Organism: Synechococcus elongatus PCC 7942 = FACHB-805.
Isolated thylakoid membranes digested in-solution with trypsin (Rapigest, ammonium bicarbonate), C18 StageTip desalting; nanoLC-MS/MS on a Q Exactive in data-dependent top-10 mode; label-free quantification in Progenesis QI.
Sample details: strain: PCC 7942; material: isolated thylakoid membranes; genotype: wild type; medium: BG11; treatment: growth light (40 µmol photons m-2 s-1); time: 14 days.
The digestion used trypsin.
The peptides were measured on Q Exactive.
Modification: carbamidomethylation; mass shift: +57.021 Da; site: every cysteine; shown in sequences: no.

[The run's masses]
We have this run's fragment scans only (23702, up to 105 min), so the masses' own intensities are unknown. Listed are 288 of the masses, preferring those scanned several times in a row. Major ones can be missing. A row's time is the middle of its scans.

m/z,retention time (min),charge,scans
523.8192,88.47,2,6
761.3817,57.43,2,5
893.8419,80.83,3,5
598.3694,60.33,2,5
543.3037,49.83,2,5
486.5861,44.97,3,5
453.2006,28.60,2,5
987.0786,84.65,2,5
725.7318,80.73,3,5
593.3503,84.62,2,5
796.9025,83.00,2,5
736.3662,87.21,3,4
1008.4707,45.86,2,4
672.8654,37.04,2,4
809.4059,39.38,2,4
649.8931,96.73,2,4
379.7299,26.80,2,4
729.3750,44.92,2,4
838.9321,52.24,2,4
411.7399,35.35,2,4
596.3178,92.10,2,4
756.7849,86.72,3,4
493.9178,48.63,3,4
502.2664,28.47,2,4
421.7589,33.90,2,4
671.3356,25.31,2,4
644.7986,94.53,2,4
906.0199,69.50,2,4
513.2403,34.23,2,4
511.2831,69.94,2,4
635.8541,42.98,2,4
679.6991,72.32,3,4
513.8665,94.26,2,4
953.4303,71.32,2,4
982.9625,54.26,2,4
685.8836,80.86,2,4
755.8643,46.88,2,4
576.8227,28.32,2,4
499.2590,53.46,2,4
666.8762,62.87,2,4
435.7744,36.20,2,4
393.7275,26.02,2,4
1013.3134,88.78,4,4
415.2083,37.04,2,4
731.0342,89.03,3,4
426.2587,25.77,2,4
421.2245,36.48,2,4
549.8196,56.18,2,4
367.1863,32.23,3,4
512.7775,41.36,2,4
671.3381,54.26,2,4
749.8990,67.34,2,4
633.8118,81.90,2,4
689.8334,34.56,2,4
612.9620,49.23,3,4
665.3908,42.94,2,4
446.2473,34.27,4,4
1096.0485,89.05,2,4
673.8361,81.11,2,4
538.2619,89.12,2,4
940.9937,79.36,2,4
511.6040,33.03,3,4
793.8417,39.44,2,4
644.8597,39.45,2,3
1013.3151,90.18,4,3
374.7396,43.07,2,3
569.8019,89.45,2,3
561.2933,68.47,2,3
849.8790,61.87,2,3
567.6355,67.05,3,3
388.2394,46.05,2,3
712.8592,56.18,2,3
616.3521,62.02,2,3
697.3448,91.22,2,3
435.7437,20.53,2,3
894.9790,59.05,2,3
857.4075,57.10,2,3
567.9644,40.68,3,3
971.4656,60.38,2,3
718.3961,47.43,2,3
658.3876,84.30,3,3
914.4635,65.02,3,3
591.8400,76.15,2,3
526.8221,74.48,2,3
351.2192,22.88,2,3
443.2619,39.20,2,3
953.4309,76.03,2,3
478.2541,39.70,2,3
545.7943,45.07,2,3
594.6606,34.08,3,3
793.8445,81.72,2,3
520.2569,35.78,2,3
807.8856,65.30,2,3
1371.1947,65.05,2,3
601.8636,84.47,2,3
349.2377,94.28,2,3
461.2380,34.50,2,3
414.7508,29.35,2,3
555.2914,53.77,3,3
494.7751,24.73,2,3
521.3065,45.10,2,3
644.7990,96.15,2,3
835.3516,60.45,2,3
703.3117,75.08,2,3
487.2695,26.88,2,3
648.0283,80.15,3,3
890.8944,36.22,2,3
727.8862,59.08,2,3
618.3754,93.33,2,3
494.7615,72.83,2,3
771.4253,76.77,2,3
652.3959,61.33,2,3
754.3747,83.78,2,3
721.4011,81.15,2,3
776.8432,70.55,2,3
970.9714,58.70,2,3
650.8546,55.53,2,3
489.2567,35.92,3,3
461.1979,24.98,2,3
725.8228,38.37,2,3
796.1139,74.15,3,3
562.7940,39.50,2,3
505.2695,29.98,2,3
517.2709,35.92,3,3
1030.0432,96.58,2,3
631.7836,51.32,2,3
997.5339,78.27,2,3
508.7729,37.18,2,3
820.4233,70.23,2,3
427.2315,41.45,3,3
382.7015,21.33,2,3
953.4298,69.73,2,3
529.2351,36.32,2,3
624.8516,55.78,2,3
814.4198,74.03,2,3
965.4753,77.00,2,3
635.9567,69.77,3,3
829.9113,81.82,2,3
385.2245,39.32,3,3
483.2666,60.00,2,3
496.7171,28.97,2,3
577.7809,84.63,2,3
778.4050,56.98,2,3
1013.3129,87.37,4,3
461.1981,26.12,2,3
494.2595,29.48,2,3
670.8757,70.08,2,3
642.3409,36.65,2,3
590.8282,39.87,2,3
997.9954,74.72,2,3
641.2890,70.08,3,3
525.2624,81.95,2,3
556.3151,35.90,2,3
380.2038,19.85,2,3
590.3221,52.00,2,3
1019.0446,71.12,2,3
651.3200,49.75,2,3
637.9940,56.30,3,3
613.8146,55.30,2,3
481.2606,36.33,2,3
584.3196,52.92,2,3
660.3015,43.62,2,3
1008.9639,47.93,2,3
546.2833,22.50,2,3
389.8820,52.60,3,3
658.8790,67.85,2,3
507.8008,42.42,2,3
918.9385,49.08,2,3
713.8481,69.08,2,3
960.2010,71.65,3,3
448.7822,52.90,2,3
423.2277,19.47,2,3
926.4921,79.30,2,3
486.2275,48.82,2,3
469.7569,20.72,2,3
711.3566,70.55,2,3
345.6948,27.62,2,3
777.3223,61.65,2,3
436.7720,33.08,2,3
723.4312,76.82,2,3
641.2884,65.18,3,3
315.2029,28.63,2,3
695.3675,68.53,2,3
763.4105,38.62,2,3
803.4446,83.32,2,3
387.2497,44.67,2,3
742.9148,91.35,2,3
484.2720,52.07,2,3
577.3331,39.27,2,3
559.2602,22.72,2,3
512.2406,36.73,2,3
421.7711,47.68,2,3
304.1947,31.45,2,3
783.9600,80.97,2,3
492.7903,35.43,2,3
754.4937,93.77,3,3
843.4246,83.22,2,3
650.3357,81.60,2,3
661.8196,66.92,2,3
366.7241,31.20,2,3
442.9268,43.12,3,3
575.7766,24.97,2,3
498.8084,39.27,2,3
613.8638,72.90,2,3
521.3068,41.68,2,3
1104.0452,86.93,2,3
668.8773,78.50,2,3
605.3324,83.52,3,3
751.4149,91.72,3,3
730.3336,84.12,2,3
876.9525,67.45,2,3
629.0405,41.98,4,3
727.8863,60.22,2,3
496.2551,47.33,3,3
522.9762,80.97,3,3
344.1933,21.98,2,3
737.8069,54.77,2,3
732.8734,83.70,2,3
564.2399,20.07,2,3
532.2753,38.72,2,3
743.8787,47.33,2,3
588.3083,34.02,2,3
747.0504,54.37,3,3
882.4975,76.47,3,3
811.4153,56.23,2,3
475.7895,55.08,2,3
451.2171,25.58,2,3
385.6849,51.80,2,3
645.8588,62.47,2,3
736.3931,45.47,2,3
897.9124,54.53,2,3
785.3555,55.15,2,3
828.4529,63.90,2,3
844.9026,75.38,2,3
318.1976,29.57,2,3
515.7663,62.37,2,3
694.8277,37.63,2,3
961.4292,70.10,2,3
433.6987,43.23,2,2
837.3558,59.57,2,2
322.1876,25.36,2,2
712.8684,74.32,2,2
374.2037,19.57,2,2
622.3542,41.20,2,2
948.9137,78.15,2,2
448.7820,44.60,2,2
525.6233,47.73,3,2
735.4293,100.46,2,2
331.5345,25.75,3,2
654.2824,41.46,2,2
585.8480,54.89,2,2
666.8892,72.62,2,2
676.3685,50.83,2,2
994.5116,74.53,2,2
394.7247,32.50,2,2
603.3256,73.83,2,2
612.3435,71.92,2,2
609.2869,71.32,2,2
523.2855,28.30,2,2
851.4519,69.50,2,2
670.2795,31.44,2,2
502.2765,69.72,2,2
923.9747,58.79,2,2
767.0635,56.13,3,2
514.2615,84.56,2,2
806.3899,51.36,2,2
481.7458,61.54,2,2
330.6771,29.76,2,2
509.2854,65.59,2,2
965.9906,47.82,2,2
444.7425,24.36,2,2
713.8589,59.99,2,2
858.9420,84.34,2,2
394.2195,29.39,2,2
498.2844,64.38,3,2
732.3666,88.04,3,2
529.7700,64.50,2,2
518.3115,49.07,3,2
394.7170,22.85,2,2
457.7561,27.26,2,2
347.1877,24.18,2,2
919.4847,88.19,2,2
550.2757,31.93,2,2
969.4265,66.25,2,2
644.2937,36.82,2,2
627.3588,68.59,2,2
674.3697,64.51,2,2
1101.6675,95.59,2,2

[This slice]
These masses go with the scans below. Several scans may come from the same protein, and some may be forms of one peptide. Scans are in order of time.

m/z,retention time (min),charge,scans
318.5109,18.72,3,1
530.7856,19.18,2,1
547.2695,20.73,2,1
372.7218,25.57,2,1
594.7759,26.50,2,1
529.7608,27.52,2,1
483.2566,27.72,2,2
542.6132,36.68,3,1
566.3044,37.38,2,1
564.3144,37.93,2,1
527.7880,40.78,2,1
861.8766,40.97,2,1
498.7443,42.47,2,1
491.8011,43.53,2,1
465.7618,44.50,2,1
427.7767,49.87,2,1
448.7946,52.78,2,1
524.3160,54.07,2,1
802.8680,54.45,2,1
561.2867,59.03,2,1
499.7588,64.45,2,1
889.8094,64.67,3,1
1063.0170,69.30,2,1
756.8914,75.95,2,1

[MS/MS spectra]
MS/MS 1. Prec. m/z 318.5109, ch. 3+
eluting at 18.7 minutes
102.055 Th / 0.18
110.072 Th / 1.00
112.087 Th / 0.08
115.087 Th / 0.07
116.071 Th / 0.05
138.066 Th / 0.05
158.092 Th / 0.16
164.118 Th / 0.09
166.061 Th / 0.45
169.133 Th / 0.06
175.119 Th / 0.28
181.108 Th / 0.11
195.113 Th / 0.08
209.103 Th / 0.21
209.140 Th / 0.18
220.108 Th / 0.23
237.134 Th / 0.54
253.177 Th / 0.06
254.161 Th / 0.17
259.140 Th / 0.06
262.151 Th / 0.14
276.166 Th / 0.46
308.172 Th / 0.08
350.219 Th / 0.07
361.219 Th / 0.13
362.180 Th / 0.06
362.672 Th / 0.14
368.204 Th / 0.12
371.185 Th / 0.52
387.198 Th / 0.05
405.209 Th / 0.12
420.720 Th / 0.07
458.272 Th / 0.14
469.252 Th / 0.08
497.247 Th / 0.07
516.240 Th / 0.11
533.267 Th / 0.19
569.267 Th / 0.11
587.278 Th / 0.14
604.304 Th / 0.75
Annotation:
175.119,y1 +R
276.166,y2 +T
405.209,y3 +E
533.267,y4 +Q
604.304,y5 +A
371.185,y6++ +H
420.720,y7++ +V
350.219,b3 +LVH
158.092,y1-NH3
259.140,y2-NH3
387.198,y3-H2O
516.240,y4-NH3
587.278,y5-NH3
362.180,y6-H2O++
362.672,y6-NH3++
181.108,int HA-CO
209.103,int HA
209.140,int VH-CO
237.134,int VH
308.172,int VHA
102.055,imm(E)
110.072,imm(H)
112.087,imm(R-NH3)
Top hit: LVHAQETR
P(correct): 0.99
From: DNA topoisomerase 1 (topA, P34185)

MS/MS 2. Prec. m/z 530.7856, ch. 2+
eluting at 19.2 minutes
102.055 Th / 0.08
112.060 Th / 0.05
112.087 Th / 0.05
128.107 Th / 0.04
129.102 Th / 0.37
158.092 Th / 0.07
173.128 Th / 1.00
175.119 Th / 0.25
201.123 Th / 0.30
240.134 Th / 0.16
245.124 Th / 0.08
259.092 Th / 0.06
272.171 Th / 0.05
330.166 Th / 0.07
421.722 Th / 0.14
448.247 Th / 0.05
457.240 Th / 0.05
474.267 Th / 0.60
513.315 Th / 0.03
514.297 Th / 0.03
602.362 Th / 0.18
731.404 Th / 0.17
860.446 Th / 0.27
Annotation:
175.119,y1 +R
474.267,y4 +PTT
602.362,y5 +K
731.404,y6 +E
860.446,y7 +E
201.123,b2 +SL
330.166,b3 +E
158.092,y1-NH3
457.240,y4-NH3
421.722,y7-H2O++
173.128,a2
259.092,int EE
102.055,imm(E)
112.087,imm(R-NH3)
Top hit: SLEEKPTTR
P(correct): 0.99
From: DNA topoisomerase 1 (topA, P34185)

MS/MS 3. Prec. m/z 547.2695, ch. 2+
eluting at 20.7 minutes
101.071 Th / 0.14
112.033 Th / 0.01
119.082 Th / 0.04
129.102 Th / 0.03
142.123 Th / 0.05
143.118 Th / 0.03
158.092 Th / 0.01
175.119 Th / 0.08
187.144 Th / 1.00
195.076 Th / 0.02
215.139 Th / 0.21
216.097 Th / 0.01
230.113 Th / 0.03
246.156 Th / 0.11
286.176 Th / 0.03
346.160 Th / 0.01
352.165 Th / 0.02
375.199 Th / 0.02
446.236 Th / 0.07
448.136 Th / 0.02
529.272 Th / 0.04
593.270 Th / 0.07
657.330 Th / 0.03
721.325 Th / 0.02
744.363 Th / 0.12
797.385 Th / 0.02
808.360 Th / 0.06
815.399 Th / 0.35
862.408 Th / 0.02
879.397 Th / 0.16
Annotation:
175.119,y1 +R
246.156,y2 +A
375.199,y3 +E
446.236,y4 +A
593.270,y5 +M[Oxidation]
721.325,y6 +Q
808.360,y7 +S
879.397,y8 +A
215.139,b2 +TI
286.176,b3 +A
158.092,y1-NH3
529.272,y5-CH4SO
657.330,y6-CH4SO
352.165,y6-H2O++
744.363,y7-CH4SO
815.399,y8-CH4SO
187.144,a2
216.097,int SQ
101.071,imm(Q)
Top hit: TIASQM[Oxidation]AEAR
P(correct): 0.99
From: DNA topoisomerase 1 (topA, P34185)

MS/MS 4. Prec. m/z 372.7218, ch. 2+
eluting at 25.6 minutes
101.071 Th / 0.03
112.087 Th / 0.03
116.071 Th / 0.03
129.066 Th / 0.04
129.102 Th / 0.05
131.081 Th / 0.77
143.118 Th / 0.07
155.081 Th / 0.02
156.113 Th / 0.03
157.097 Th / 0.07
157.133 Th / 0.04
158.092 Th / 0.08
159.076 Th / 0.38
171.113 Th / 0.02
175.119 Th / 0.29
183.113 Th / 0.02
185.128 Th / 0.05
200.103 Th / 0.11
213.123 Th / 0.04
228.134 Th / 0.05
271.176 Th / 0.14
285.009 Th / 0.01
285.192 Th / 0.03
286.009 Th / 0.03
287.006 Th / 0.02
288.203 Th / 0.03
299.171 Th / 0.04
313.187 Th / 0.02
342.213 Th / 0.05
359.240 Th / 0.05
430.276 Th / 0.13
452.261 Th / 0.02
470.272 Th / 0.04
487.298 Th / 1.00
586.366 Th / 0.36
Annotation:
175.119,y1 +R
288.203,y2 +L
359.240,y3 +A
430.276,y4 +A
487.298,y5 +G
586.366,y6 +V
159.076,b2 +SA
158.092,y1-NH3
271.176,y2-NH3
342.213,y3-NH3
470.272,y5-NH3
131.081,a2
101.071,int GA-CO
129.066,int GA
129.102,int VG-CO
143.118,int AV-CO
157.097,int VG
157.133,int AL-CO
171.113,int AV
185.128,int AL
200.103,int GAA
228.134,int AVG
299.171,int AVGA
313.187,int GAAL
112.087,imm(R-NH3)
Top hit: SAVGAALR
P(correct): 0.99
From: Pilin polypeptide PilA-like (Synpcc7942_0049, Q31S88)

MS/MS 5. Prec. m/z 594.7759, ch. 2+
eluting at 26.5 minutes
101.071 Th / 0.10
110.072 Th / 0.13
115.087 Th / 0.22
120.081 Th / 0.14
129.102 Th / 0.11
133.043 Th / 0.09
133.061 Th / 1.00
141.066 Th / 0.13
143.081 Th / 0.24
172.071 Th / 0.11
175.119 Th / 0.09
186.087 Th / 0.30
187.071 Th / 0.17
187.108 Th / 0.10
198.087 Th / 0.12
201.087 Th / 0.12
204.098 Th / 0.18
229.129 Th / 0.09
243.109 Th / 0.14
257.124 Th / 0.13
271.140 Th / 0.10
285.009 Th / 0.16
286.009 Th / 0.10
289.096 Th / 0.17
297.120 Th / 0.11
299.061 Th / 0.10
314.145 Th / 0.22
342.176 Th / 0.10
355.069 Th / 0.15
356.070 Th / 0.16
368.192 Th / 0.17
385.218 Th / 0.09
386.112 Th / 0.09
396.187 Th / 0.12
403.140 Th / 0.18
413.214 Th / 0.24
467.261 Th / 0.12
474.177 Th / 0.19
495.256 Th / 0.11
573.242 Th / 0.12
Annotation: no ion series assigned
Top hit: none found

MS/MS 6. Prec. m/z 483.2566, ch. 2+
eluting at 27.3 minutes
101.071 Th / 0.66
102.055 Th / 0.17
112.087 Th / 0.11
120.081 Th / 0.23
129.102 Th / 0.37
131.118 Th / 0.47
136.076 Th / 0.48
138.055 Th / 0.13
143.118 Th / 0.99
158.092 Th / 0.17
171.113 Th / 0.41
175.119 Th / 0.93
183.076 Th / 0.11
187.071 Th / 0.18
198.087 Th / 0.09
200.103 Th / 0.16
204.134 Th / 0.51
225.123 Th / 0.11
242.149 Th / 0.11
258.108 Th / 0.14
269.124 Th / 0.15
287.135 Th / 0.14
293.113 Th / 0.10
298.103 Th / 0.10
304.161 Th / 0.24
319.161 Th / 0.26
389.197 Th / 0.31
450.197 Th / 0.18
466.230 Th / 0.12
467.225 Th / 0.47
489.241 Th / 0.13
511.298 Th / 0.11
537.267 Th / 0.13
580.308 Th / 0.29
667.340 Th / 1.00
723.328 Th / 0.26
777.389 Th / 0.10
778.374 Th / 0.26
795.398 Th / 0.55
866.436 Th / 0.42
Annotation:
175.119,y1 +R
304.161,y2 +E
467.225,y3 +Y
580.308,y4 +L
667.340,y5 +S
795.398,y6 +Q
866.436,y7 +A
171.113,b2 +VA
158.092,y1-NH3
287.135,y2-NH3
450.197,y3-NH3
777.389,y6-H2O
778.374,y6-NH3
389.197,y6-H2O++
143.118,a2
200.103,int AQ
293.113,int YE
101.071,imm(Q)
102.055,imm(E)
112.087,imm(R-NH3)
136.076,imm(Y)
Top hit: VAQSLYER
P(correct): 0.99
From: DNA topoisomerase 1 (topA, P34185)

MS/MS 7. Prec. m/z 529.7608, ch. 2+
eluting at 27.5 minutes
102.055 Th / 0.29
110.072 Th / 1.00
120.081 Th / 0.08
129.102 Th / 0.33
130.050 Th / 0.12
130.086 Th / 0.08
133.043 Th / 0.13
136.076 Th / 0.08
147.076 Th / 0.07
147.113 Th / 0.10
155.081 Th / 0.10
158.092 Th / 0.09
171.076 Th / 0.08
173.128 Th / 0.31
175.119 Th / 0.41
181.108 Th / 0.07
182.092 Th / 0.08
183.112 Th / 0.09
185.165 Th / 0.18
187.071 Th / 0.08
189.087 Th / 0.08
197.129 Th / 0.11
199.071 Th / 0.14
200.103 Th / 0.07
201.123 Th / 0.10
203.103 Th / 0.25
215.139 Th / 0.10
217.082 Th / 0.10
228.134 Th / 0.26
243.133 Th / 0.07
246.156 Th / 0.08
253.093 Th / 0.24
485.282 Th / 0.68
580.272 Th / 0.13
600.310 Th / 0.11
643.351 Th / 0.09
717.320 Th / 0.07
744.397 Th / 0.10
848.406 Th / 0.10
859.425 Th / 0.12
Annotation:
175.119,y1 +R
246.156,y2 +A
485.282,y5 +PAA
600.310,y6 +D
217.082,b2 +ES
158.092,y1-NH3
199.071,b2-H2O
102.055,a1
189.087,a2
Top hit: ESEIDPAAAR
P(correct): 0.99
From: DNA topoisomerase 1 (topA, P34185)

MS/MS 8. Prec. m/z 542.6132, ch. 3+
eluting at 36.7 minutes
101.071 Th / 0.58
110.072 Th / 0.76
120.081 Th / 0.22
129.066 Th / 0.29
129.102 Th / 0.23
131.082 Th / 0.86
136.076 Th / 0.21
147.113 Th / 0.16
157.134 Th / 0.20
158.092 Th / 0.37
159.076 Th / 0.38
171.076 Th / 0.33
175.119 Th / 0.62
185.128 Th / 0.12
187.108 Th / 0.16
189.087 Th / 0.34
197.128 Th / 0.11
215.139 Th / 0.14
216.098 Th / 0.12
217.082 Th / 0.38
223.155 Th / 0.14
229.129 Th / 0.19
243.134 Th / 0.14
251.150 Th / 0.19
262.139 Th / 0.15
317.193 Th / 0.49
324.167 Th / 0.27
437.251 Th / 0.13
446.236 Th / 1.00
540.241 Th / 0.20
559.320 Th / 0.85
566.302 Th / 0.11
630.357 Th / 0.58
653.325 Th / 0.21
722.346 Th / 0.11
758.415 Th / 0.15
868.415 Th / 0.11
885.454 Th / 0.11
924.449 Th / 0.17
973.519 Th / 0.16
Annotation:
175.119,y1 +R
317.193,y3 +AA
446.236,y4 +E
559.320,y5 +I
630.357,y6 +A
758.415,y7 +Q
217.082,b2 +TD
540.241,b5 +SVH
653.325,b6 +L
868.415,b8 +SQ
158.092,y1-NH3
229.129,y2-NH3
722.346,b7-H2O
189.087,a2
157.134,int AI-CO
185.128,int AI
187.108,int SV
215.139,int IE-CO
216.098,int SQ
223.155,int HL-CO
243.134,int IE
251.150,int HL
324.167,int SVH
437.251,int SVHL
101.071,imm(Q)
110.072,imm(H)
Top hit: TDSVHLSQQAIEAAR
P(correct): 0.99
From: DNA topoisomerase 1 (topA, P34185)

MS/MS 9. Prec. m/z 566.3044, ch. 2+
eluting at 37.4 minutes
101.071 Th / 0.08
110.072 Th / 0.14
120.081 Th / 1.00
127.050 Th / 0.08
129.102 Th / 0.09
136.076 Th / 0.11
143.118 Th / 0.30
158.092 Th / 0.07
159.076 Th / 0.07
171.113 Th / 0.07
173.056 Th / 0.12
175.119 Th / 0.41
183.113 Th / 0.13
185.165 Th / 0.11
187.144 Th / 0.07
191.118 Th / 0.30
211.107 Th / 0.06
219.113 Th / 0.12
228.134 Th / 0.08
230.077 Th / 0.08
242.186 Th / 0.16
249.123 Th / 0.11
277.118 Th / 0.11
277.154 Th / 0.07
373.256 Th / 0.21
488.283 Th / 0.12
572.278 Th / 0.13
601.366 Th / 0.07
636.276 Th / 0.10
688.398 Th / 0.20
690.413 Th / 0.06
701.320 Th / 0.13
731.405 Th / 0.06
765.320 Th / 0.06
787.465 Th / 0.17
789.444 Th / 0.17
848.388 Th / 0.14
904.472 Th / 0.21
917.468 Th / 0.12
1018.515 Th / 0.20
Annotation:
175.119,y1 +R
373.256,y3 +VV
488.283,y4 +D
601.366,y5 +I
688.398,y6 +S
789.444,y7 +T
904.472,y8 +D
1018.515,y9 +N
228.134,b2 +IN
158.092,y1-NH3
211.107,b2-NH3
Top hit: INDTSIDVVR
P(correct): 0.99
From: Uncharacterized protein (Synpcc7942_0757, Q31Q80)

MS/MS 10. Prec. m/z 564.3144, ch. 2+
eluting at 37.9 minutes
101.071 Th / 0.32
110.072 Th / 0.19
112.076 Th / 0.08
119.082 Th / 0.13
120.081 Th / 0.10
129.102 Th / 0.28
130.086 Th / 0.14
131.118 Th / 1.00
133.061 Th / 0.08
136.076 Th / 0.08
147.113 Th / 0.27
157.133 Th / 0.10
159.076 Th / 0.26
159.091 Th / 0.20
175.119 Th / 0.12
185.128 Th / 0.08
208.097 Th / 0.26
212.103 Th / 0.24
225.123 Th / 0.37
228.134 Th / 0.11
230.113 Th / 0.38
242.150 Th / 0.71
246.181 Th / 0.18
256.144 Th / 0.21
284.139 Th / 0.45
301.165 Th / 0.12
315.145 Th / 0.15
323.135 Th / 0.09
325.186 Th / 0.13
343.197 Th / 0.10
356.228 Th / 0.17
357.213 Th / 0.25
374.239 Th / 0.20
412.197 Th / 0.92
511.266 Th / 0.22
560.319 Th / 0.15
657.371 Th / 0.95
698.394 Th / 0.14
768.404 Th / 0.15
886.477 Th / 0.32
Annotation:
147.113,y1 +K
246.181,y2 +V
374.239,y3 +Q
560.319,y4 +W
657.371,y5 +P
886.477,y7 +TQ
242.150,b2 +LQ
343.197,b3 +T
129.102,y1-H2O
130.086,y1-NH3
356.228,y3-H2O
357.213,y3-NH3
768.404,y6-NH3
225.123,b2-NH3
325.186,b3-H2O
412.197,int QPW
511.266,int PWQV
101.071,imm(Q)
159.091,imm(W)
Top hit: LQTQPWQVK
P(correct): 0.99
From: DNA topoisomerase 1 (topA, P34185)

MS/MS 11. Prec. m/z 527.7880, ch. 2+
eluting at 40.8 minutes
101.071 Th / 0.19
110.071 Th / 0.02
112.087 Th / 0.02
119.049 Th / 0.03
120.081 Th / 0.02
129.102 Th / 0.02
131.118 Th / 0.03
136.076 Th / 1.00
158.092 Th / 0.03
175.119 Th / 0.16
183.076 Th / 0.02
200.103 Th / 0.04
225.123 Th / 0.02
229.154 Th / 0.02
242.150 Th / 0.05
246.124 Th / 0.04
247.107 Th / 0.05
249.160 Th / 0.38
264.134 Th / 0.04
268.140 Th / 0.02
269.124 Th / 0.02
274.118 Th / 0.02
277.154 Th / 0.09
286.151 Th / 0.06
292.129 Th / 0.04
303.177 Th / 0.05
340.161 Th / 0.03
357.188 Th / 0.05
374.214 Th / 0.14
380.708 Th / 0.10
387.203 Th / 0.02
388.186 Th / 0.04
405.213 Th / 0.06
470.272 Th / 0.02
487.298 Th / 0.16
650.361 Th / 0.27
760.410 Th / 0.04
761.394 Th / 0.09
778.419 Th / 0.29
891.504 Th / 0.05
Annotation:
175.119,y1 +R
303.177,y2 +Q
374.214,y3 +A
487.298,y4 +L
650.361,y5 +Y
778.419,y6 +Q
891.504,y7 +L
277.154,b2 +YL
405.213,b3 +Q
158.092,y1-NH3
286.151,y2-NH3
357.188,y3-NH3
470.272,y4-NH3
761.394,y6-NH3
387.203,b3-H2O
388.186,b3-NH3
249.160,a2
200.103,int AQ
242.150,int LQ
264.134,int QY-CO
292.129,int QY
101.071,imm(Q)
112.087,imm(R-NH3)
136.076,imm(Y)
Top hit: YLQYLAQR
P(correct): 0.99
From: Pilin polypeptide PilA-like (Synpcc7942_0049, Q31S88)

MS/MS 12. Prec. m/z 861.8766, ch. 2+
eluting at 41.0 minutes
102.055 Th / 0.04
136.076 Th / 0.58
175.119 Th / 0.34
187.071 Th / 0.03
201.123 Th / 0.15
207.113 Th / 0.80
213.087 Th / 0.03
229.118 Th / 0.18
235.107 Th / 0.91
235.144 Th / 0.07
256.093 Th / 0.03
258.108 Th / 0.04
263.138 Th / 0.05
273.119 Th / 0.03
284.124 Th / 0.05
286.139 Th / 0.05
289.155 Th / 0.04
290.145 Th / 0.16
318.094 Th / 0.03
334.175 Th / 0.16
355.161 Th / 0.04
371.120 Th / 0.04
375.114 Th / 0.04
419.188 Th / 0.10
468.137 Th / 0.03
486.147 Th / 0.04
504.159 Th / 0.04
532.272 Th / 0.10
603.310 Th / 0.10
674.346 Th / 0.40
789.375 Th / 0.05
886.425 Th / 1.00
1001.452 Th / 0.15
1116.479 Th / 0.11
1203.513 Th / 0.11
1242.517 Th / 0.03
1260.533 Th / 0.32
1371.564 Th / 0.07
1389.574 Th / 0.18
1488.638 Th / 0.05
Annotation:
175.119,y1 +R
290.145,y2 +D
419.188,y3 +E
532.272,y4 +L
603.310,y5 +A
674.346,y6 +A
789.375,y7 +D
886.425,y8 +P
1001.452,y9 +D
1116.479,y10 +D
1203.513,y11 +S
1260.533,y12 +G
1389.574,y13 +E
1488.638,y14 +V
235.107,b2 +AY
334.175,b3 +V
273.119,y2-NH3
1242.517,y12-H2O
1371.564,y13-H2O
207.113,a2
187.071,int EG
201.123,int VE-CO
213.087,int DP
229.118,int VE
235.144,int YV-CO
258.108,int DAA
263.138,int YV
284.124,int PDA
286.139,int VEG
318.094,int SDD
355.161,int PDAA
375.114,int GSDD
102.055,imm(E)
136.076,imm(Y)
Top hit: AYVEGSDDPDAALEDR
P(correct): 0.99
From: DNA topoisomerase 1 (topA, P34185)

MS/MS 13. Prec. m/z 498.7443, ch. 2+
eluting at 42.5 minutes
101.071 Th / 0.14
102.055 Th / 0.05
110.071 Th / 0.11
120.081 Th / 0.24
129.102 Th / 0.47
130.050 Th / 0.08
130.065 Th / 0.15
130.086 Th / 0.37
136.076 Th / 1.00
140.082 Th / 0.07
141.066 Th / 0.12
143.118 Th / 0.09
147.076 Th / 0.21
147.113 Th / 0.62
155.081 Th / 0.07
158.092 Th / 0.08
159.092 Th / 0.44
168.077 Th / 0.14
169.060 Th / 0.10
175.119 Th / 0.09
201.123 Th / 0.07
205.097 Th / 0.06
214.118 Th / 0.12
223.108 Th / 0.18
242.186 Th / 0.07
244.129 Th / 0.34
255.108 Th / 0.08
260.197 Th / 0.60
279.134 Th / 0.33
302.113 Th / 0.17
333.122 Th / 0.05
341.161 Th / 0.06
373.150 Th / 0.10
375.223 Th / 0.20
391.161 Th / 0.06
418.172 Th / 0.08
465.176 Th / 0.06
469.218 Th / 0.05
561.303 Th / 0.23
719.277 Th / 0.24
Annotation:
147.113,y1 +K
260.197,y2 +L
375.223,y3 +D
561.303,y4 +W
129.102,y1-H2O
130.086,y1-NH3
242.186,y2-H2O
168.077,b2-H2O
169.060,b2-NH3
255.108,b3-H2O
418.172,b4-H2O
719.277,b6-H2O
101.071,a1
158.092,a2
302.113,int WD
465.176,int YWD
136.076,imm(Y)
159.092,imm(W)
Top hit: QGSYWDLK
P(correct): 0.90
From: DNA topoisomerase 1 (topA, P34185)

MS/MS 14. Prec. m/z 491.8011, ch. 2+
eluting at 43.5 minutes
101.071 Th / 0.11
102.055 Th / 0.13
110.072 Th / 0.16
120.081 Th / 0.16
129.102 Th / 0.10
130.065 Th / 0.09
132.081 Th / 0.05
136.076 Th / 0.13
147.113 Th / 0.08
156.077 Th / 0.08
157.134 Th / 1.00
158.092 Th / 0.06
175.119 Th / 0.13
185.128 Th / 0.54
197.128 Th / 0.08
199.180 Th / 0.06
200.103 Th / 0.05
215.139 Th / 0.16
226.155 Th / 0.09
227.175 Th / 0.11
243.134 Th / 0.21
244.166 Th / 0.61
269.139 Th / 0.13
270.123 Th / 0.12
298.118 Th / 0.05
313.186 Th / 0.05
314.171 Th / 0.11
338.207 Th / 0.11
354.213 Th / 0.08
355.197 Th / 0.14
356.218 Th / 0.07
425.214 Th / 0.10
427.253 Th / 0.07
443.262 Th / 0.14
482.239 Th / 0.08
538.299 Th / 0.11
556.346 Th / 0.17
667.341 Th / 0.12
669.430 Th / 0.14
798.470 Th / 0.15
Annotation:
147.113,y1 +K
244.166,y2 +P
443.262,y4 +AQ
556.346,y5 +L
669.430,y6 +L
798.470,y7 +E
185.128,b2 +AL
314.171,b3 +E
427.253,b4 +L
129.102,y1-H2O
226.155,y2-H2O
354.213,y3-H2O
355.197,y3-NH3
157.134,a2
199.180,int LL-CO
200.103,int AQ
215.139,int LE-CO
227.175,int LL
243.134,int LE
313.186,int LAQ
338.207,int LEL-H2O
356.218,int LEL
101.071,imm(Q)
102.055,imm(E)
Top hit: ALELLAQPK
P(correct): 0.99
From: DNA topoisomerase 1 (topA, P34185)

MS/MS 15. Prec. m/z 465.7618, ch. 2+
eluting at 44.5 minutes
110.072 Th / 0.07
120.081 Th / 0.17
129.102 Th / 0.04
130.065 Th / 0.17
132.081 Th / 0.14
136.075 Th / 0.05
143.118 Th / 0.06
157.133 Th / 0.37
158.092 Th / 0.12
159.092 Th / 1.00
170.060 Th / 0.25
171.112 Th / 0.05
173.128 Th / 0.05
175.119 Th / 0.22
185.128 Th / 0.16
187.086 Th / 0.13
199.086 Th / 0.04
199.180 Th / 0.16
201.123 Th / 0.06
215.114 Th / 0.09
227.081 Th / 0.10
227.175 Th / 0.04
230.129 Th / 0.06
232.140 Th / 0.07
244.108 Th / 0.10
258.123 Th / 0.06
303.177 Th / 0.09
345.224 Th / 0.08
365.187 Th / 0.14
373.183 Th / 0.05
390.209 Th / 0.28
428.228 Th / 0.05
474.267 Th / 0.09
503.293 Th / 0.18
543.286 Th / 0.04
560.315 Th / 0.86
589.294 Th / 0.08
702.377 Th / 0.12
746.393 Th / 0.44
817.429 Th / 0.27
Annotation:
175.119,y1 +R
232.140,y2 +G
303.177,y3 +A
390.209,y4 +S
503.293,y5 +L
560.315,y6 +G
746.393,y7 +W
817.429,y8 +A
185.128,b2 +IA
428.228,b4 +WG
158.092,y1-NH3
215.114,y2-NH3
373.183,y4-NH3
543.286,y6-NH3
365.187,y7-NH3++
157.133,a2
143.118,int GL-CO
171.112,int GL
173.128,int LS-CO
201.123,int LS
230.129,int AW-CO
244.108,int WG
258.123,int AW
159.092,imm(W)
Top hit: IAWGLSAGR
P(correct): 0.99
From: DNA topoisomerase 1 (topA, P34185)

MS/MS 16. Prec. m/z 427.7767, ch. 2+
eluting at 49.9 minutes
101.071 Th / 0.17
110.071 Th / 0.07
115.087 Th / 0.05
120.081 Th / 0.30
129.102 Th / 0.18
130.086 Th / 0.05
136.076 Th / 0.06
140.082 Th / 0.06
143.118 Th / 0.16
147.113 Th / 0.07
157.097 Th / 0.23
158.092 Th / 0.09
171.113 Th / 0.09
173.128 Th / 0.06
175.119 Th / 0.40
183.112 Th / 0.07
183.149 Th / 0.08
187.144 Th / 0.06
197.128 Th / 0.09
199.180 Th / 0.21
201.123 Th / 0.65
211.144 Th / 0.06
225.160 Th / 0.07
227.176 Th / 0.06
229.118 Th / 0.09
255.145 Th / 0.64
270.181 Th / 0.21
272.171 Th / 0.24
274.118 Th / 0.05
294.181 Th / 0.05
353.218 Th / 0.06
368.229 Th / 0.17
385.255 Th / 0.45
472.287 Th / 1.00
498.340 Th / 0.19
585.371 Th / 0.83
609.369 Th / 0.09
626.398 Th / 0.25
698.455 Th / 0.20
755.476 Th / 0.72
Annotation:
175.119,y1 +R
272.171,y2 +P
385.255,y3 +L
472.287,y4 +S
585.371,y5 +L
698.455,y6 +L
755.476,y7 +G
157.097,b2 +VG
270.181,b3 +L
158.092,y1-NH3
255.145,y2-NH3
368.229,y3-NH3
129.102,a2
143.118,int GL-CO
171.113,int GL
173.128,int LS-CO
183.112,int LS-H2O
183.149,int LP-CO
199.180,int LL-CO
201.123,int LS
211.144,int LP
227.176,int LL
Top hit: VGLLSLPR
P(correct): 0.99
From: DNA topoisomerase 1 (topA, P34185)

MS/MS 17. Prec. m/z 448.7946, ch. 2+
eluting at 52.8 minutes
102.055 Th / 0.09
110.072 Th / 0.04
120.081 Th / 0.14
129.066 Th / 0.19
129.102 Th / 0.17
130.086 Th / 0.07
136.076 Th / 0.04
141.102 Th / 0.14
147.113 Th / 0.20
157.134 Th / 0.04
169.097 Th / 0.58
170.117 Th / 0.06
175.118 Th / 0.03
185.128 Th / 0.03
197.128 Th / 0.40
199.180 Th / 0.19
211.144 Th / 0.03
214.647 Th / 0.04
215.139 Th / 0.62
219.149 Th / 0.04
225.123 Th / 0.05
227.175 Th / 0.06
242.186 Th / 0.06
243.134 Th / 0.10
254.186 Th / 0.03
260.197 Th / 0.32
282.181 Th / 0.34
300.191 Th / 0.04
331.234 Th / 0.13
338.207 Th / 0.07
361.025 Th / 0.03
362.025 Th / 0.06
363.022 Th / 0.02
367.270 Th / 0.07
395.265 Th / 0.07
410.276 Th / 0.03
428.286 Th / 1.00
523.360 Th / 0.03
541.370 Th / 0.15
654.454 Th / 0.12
Annotation:
147.113,y1 +K
260.197,y2 +L
331.234,y3 +A
428.286,y4 +P
214.647,y4++
541.370,y5 +L
654.454,y6 +L
243.134,b2 +EI
129.102,y1-H2O
130.086,y1-NH3
242.186,y2-H2O
410.276,y4-H2O
225.123,b2-H2O
338.207,b3-H2O
102.055,a1
215.139,a2
141.102,int PA-CO
157.134,int AL-CO
169.097,int PA
185.128,int AL
199.180,int IL-CO
211.144,int LP
227.175,int IL
282.181,int LPA
395.265,int LLPA
Top hit: EILLPALK
P(correct): 0.99
From: DNA topoisomerase 1 (topA, P34185)

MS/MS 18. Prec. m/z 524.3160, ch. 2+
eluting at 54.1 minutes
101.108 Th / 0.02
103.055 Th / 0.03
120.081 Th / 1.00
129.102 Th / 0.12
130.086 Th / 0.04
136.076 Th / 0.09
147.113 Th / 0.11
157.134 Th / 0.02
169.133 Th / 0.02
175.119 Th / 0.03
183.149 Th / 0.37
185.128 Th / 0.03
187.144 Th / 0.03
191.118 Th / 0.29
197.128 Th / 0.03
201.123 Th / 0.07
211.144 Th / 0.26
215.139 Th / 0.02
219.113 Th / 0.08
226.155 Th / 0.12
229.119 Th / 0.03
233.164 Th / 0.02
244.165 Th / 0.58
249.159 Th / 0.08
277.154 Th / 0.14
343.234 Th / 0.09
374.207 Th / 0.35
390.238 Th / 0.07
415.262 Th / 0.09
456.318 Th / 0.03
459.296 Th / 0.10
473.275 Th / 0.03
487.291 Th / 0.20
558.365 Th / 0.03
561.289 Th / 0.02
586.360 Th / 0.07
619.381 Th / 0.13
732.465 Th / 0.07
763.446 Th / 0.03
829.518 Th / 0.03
Annotation:
147.113,y1 +K
244.165,y2 +P
343.234,y3 +V
456.318,y4 +I
619.381,y5 +Y
732.465,y6 +L
829.518,y7 +P
415.262,y7++
219.113,b2 +FA
129.102,y1-H2O
130.086,y1-NH3
226.155,y2-H2O
191.118,a2
169.133,int VP-CO
183.149,int PL-CO
197.128,int VP
211.144,int PL
249.159,int LY-CO
277.154,int LY
374.207,int PLY
390.238,int LYI
473.275,int YIVP
487.291,int PLYI
586.360,int PLYIV
101.108,imm(K)
120.081,imm(F)
136.076,imm(Y)
Top hit: FAPLYIVPK
P(correct): 0.99
From: DNA topoisomerase 1 (topA, P34185)

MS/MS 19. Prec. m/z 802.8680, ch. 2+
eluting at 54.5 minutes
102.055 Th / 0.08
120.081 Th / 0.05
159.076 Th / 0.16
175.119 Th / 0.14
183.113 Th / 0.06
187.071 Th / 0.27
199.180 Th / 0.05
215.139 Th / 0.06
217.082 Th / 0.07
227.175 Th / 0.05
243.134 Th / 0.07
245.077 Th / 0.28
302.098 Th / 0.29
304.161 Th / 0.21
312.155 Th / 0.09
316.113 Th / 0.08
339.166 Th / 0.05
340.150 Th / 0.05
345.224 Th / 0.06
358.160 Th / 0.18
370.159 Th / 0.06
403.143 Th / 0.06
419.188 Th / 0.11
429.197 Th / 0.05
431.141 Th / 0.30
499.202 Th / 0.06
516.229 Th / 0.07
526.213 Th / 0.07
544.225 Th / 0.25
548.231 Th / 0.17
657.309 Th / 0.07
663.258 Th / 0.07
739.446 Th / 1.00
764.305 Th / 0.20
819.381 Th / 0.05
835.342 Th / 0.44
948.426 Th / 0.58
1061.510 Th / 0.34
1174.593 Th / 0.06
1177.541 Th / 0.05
Annotation:
304.161,y2 +RE
419.188,y3 +D
548.231,y4 +E
663.258,y5 +D
764.305,y6 +T
835.342,y7 +A
948.426,y8 +L
1061.510,y9 +I
1174.593,y10 +L
187.071,b2 +DA
302.098,b3 +D
431.141,b4 +E
544.225,b5 +L
657.309,b6 +I
526.213,b5-H2O
159.076,a2
403.143,a4
516.229,a5
199.180,int LI-CO
215.139,int EL-CO
217.082,int TD
227.175,int LI
243.134,int EL
245.077,int DE
316.113,int ADE
340.150,int DEL-H2O
358.160,int DEL
429.197,int ADEL
102.055,imm(E)
Top hit: DADELILATDEDRE
P(correct): 0.99
From: DNA topoisomerase 1 (topA, P34185)

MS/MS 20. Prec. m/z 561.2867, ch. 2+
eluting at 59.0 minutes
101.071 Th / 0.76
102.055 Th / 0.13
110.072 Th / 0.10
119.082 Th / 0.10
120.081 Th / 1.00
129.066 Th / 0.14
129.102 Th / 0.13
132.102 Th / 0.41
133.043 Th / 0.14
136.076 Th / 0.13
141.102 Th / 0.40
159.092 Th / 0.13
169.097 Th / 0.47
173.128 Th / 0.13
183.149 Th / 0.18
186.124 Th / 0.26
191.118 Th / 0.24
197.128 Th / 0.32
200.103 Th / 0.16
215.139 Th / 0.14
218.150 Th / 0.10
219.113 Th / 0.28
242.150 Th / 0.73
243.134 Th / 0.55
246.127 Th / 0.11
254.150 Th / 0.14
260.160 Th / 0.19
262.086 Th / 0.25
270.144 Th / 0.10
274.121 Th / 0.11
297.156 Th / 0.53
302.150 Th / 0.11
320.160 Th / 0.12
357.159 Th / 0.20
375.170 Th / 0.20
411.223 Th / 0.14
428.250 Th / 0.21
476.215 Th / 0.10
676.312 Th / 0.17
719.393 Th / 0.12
Annotation: no ion series assigned
Top hit: no peptide assigned

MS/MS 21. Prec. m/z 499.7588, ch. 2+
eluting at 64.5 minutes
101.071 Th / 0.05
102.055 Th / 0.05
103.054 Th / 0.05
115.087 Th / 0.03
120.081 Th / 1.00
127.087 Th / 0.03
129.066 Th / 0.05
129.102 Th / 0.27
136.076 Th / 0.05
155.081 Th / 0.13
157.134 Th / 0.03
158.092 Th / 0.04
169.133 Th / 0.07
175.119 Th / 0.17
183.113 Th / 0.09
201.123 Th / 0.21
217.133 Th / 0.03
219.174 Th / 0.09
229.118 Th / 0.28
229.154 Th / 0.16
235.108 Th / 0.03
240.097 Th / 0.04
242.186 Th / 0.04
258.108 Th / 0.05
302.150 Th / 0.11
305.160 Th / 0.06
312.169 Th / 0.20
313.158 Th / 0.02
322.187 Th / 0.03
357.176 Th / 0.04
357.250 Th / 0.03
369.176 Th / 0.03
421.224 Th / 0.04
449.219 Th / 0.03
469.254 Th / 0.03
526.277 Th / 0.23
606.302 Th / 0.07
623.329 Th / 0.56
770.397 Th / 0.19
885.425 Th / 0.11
Annotation:
175.119,y1 +R
322.187,y2 +F
469.254,y3 +F
526.277,y4 +G
623.329,y5 +P
312.169,y5++
770.397,y6 +F
885.425,y7 +D
229.118,b2 +ID
158.092,y1-NH3
305.160,y2-NH3
606.302,y5-NH3
201.123,a2
127.087,int PG-CO
155.081,int PG
302.150,int FPG
449.219,int FPGF
120.081,imm(F)
Top hit: IDFPGFFR
P(correct): 0.99
From: DNA topoisomerase 1 (topA, P34185)

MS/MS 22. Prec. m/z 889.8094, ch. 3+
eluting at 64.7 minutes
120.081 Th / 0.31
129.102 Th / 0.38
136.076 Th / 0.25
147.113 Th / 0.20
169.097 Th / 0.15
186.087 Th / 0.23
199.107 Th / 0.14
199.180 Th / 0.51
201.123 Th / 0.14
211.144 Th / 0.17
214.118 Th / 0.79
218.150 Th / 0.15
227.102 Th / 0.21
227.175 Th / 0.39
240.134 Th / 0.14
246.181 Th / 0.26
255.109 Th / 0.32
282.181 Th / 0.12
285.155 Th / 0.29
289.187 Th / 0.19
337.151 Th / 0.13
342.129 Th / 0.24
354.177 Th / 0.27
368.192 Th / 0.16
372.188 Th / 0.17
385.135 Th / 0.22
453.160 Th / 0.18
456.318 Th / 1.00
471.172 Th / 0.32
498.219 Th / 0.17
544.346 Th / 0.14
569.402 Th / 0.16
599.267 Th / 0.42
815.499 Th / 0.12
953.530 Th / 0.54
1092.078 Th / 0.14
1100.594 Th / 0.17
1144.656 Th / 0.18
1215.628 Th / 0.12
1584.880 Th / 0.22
Annotation:
147.113,y1 +K
218.150,y2 +A
289.187,y3 +A
544.346,y6 +AAL
815.499,y9 +TAV
1144.656,y12 +SLE
1584.880,y16
1092.078,y21++
214.118,b2 +VN
285.155,b3 +A
372.188,b4 +S
129.102,y1-H2O
201.123,y2-NH3
354.177,b4-H2O
342.129,int PED
471.172,int PEDE
599.267,int PEDEK
Top hit: VNASLPEDEKPETISLETAVAALAAK
P(correct): 0.90
From: DNA topoisomerase 1 (topA, P34185)

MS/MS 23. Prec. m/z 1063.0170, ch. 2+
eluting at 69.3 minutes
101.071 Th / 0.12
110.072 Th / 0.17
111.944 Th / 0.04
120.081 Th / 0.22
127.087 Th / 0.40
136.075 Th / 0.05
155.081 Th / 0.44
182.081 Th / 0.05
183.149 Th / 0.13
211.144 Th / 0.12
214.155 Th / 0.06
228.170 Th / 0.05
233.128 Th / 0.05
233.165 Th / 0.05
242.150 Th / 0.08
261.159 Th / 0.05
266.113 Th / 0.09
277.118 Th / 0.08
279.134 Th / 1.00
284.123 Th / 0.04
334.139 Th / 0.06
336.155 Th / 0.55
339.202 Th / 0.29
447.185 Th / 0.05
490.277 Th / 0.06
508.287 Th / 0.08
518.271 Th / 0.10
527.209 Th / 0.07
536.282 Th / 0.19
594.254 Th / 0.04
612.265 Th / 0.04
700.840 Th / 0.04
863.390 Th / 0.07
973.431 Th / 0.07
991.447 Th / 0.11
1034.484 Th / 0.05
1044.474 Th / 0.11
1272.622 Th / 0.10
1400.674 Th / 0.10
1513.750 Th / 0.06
Annotation:
182.081,y1 +Y
279.134,y2 +P
336.155,y3 +G
612.265,y5 +FE
536.282,b5
863.390,b8 +PDD
991.447,b9 +Q
1272.622,b12 +API
1400.674,b13 +Q
700.840,b13++
1513.750,b14 +I
447.185,y4-H2O
594.254,y5-H2O
518.271,b5-H2O
973.431,b9-H2O
1044.474,b10-H2O
508.287,a5
127.087,int GP-CO
155.081,int GP
183.149,int PI-CO
211.144,int PI
214.155,int IQ-CO
233.165,int IF-CO
242.150,int IQ
261.159,int IF
266.113,int EGP-H2O
277.118,int FE
284.123,int EGP
334.139,int FEG
339.202,int PIQ
527.209,int PDDQA
101.071,imm(Q)
110.072,imm(H)
120.081,imm(F)
136.075,imm(Y)
Top hit: EVGLHPDDQAPIQIFEGPY
P(correct): 0.99
From: DNA topoisomerase 1 (topA, P34185)

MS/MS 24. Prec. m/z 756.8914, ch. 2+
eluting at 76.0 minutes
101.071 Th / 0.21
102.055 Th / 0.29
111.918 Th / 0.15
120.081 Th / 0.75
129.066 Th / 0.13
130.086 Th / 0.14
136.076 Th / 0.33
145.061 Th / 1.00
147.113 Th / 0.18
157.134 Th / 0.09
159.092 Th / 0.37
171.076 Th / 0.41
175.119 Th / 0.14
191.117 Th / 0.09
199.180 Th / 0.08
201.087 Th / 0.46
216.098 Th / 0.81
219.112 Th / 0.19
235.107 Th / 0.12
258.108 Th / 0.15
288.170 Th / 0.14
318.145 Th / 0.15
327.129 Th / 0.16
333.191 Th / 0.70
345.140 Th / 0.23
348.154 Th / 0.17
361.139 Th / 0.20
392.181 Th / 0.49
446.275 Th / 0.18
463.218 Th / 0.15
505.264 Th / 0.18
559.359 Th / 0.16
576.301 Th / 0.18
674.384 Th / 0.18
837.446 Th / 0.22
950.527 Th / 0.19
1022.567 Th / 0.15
Annotation:
147.113,y1 +K
333.191,y2 +W
446.275,y3 +I
559.359,y4 +L
674.384,y5 +D
837.446,y6 +Y
950.527,y7 +L
145.061,b2 +SG
216.098,b3 +A
345.140,b4 +E
130.086,y1-NH3
327.129,b4-H2O
101.071,int GA-CO
129.066,int GA
191.117,int FA-CO
201.087,int AE
219.112,int FA
258.108,int GAE
348.154,int AEF
392.181,int LYD
463.218,int ALYD
505.264,int LYDL
102.055,imm(E)
120.081,imm(F)
136.076,imm(Y)
159.092,imm(W)
Top hit: SGAEFALYDLIWK
P(correct): 0.99
From: DNA topoisomerase 1 (topA, P34185)

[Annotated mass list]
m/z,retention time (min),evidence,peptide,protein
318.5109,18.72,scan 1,LVHAQETR,topA
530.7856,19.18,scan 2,SLEEKPTTR,topA
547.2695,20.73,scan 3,TIASQM[Oxidation]AEAR,topA
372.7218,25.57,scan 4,SAVGAALR,Pilin polypeptide PilA-like (Q31S88)
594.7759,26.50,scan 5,not assigned,-
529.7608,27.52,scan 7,ESEIDPAAAR,topA
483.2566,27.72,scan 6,VAQSLYER,topA
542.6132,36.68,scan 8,TDSVHLSQQAIEAAR,topA
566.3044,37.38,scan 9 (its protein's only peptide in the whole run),INDTSIDVVR,Uncharacterized protein (Q31Q80) (rests on one peptide)
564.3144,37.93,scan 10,LQTQPWQVK,topA
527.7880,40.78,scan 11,YLQYLAQR,Pilin polypeptide PilA-like (Q31S88)
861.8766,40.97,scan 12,AYVEGSDDPDAALEDR,topA
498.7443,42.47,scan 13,QGSYWDLK,topA
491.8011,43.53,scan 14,ALELLAQPK,topA
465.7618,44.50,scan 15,IAWGLSAGR,topA
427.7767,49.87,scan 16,VGLLSLPR,topA
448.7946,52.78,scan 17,EILLPALK,topA
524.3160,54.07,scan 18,FAPLYIVPK,topA
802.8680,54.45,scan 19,DADELILATDEDRE,topA
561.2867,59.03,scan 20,not assigned,-
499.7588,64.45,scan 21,IDFPGFFR,topA
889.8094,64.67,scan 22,VNASLPEDEKPETISLETAVAALAAK,topA
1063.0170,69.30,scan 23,EVGLHPDDQAPIQIFEGPY,topA
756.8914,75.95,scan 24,SGAEFALYDLIWK,topA

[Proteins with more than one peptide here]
- Scans 1, 2, 3, 6, 7, 8, 10, 12, 13, 14, 15, 16, 17, 18, 19, 21, 22, 23 and 24: 19 peptides of DNA topoisomerase 1 (topA, P34185). These scans cover residues 63-71, 86-99, 144-151, 170-178, 199-206, 262-279, 308-315, 323-337, 386-398, 400-409, 431-462, 590-599, 713-720, 771-779, 791-809 and 818-843 of its 883 residues.
- Scans 4 and 11: 2 peptides of Pilin polypeptide PilA-like (Synpcc7942_0049, Q31S88). These scans cover residues 9-16 and 64-71 of its 144 residues.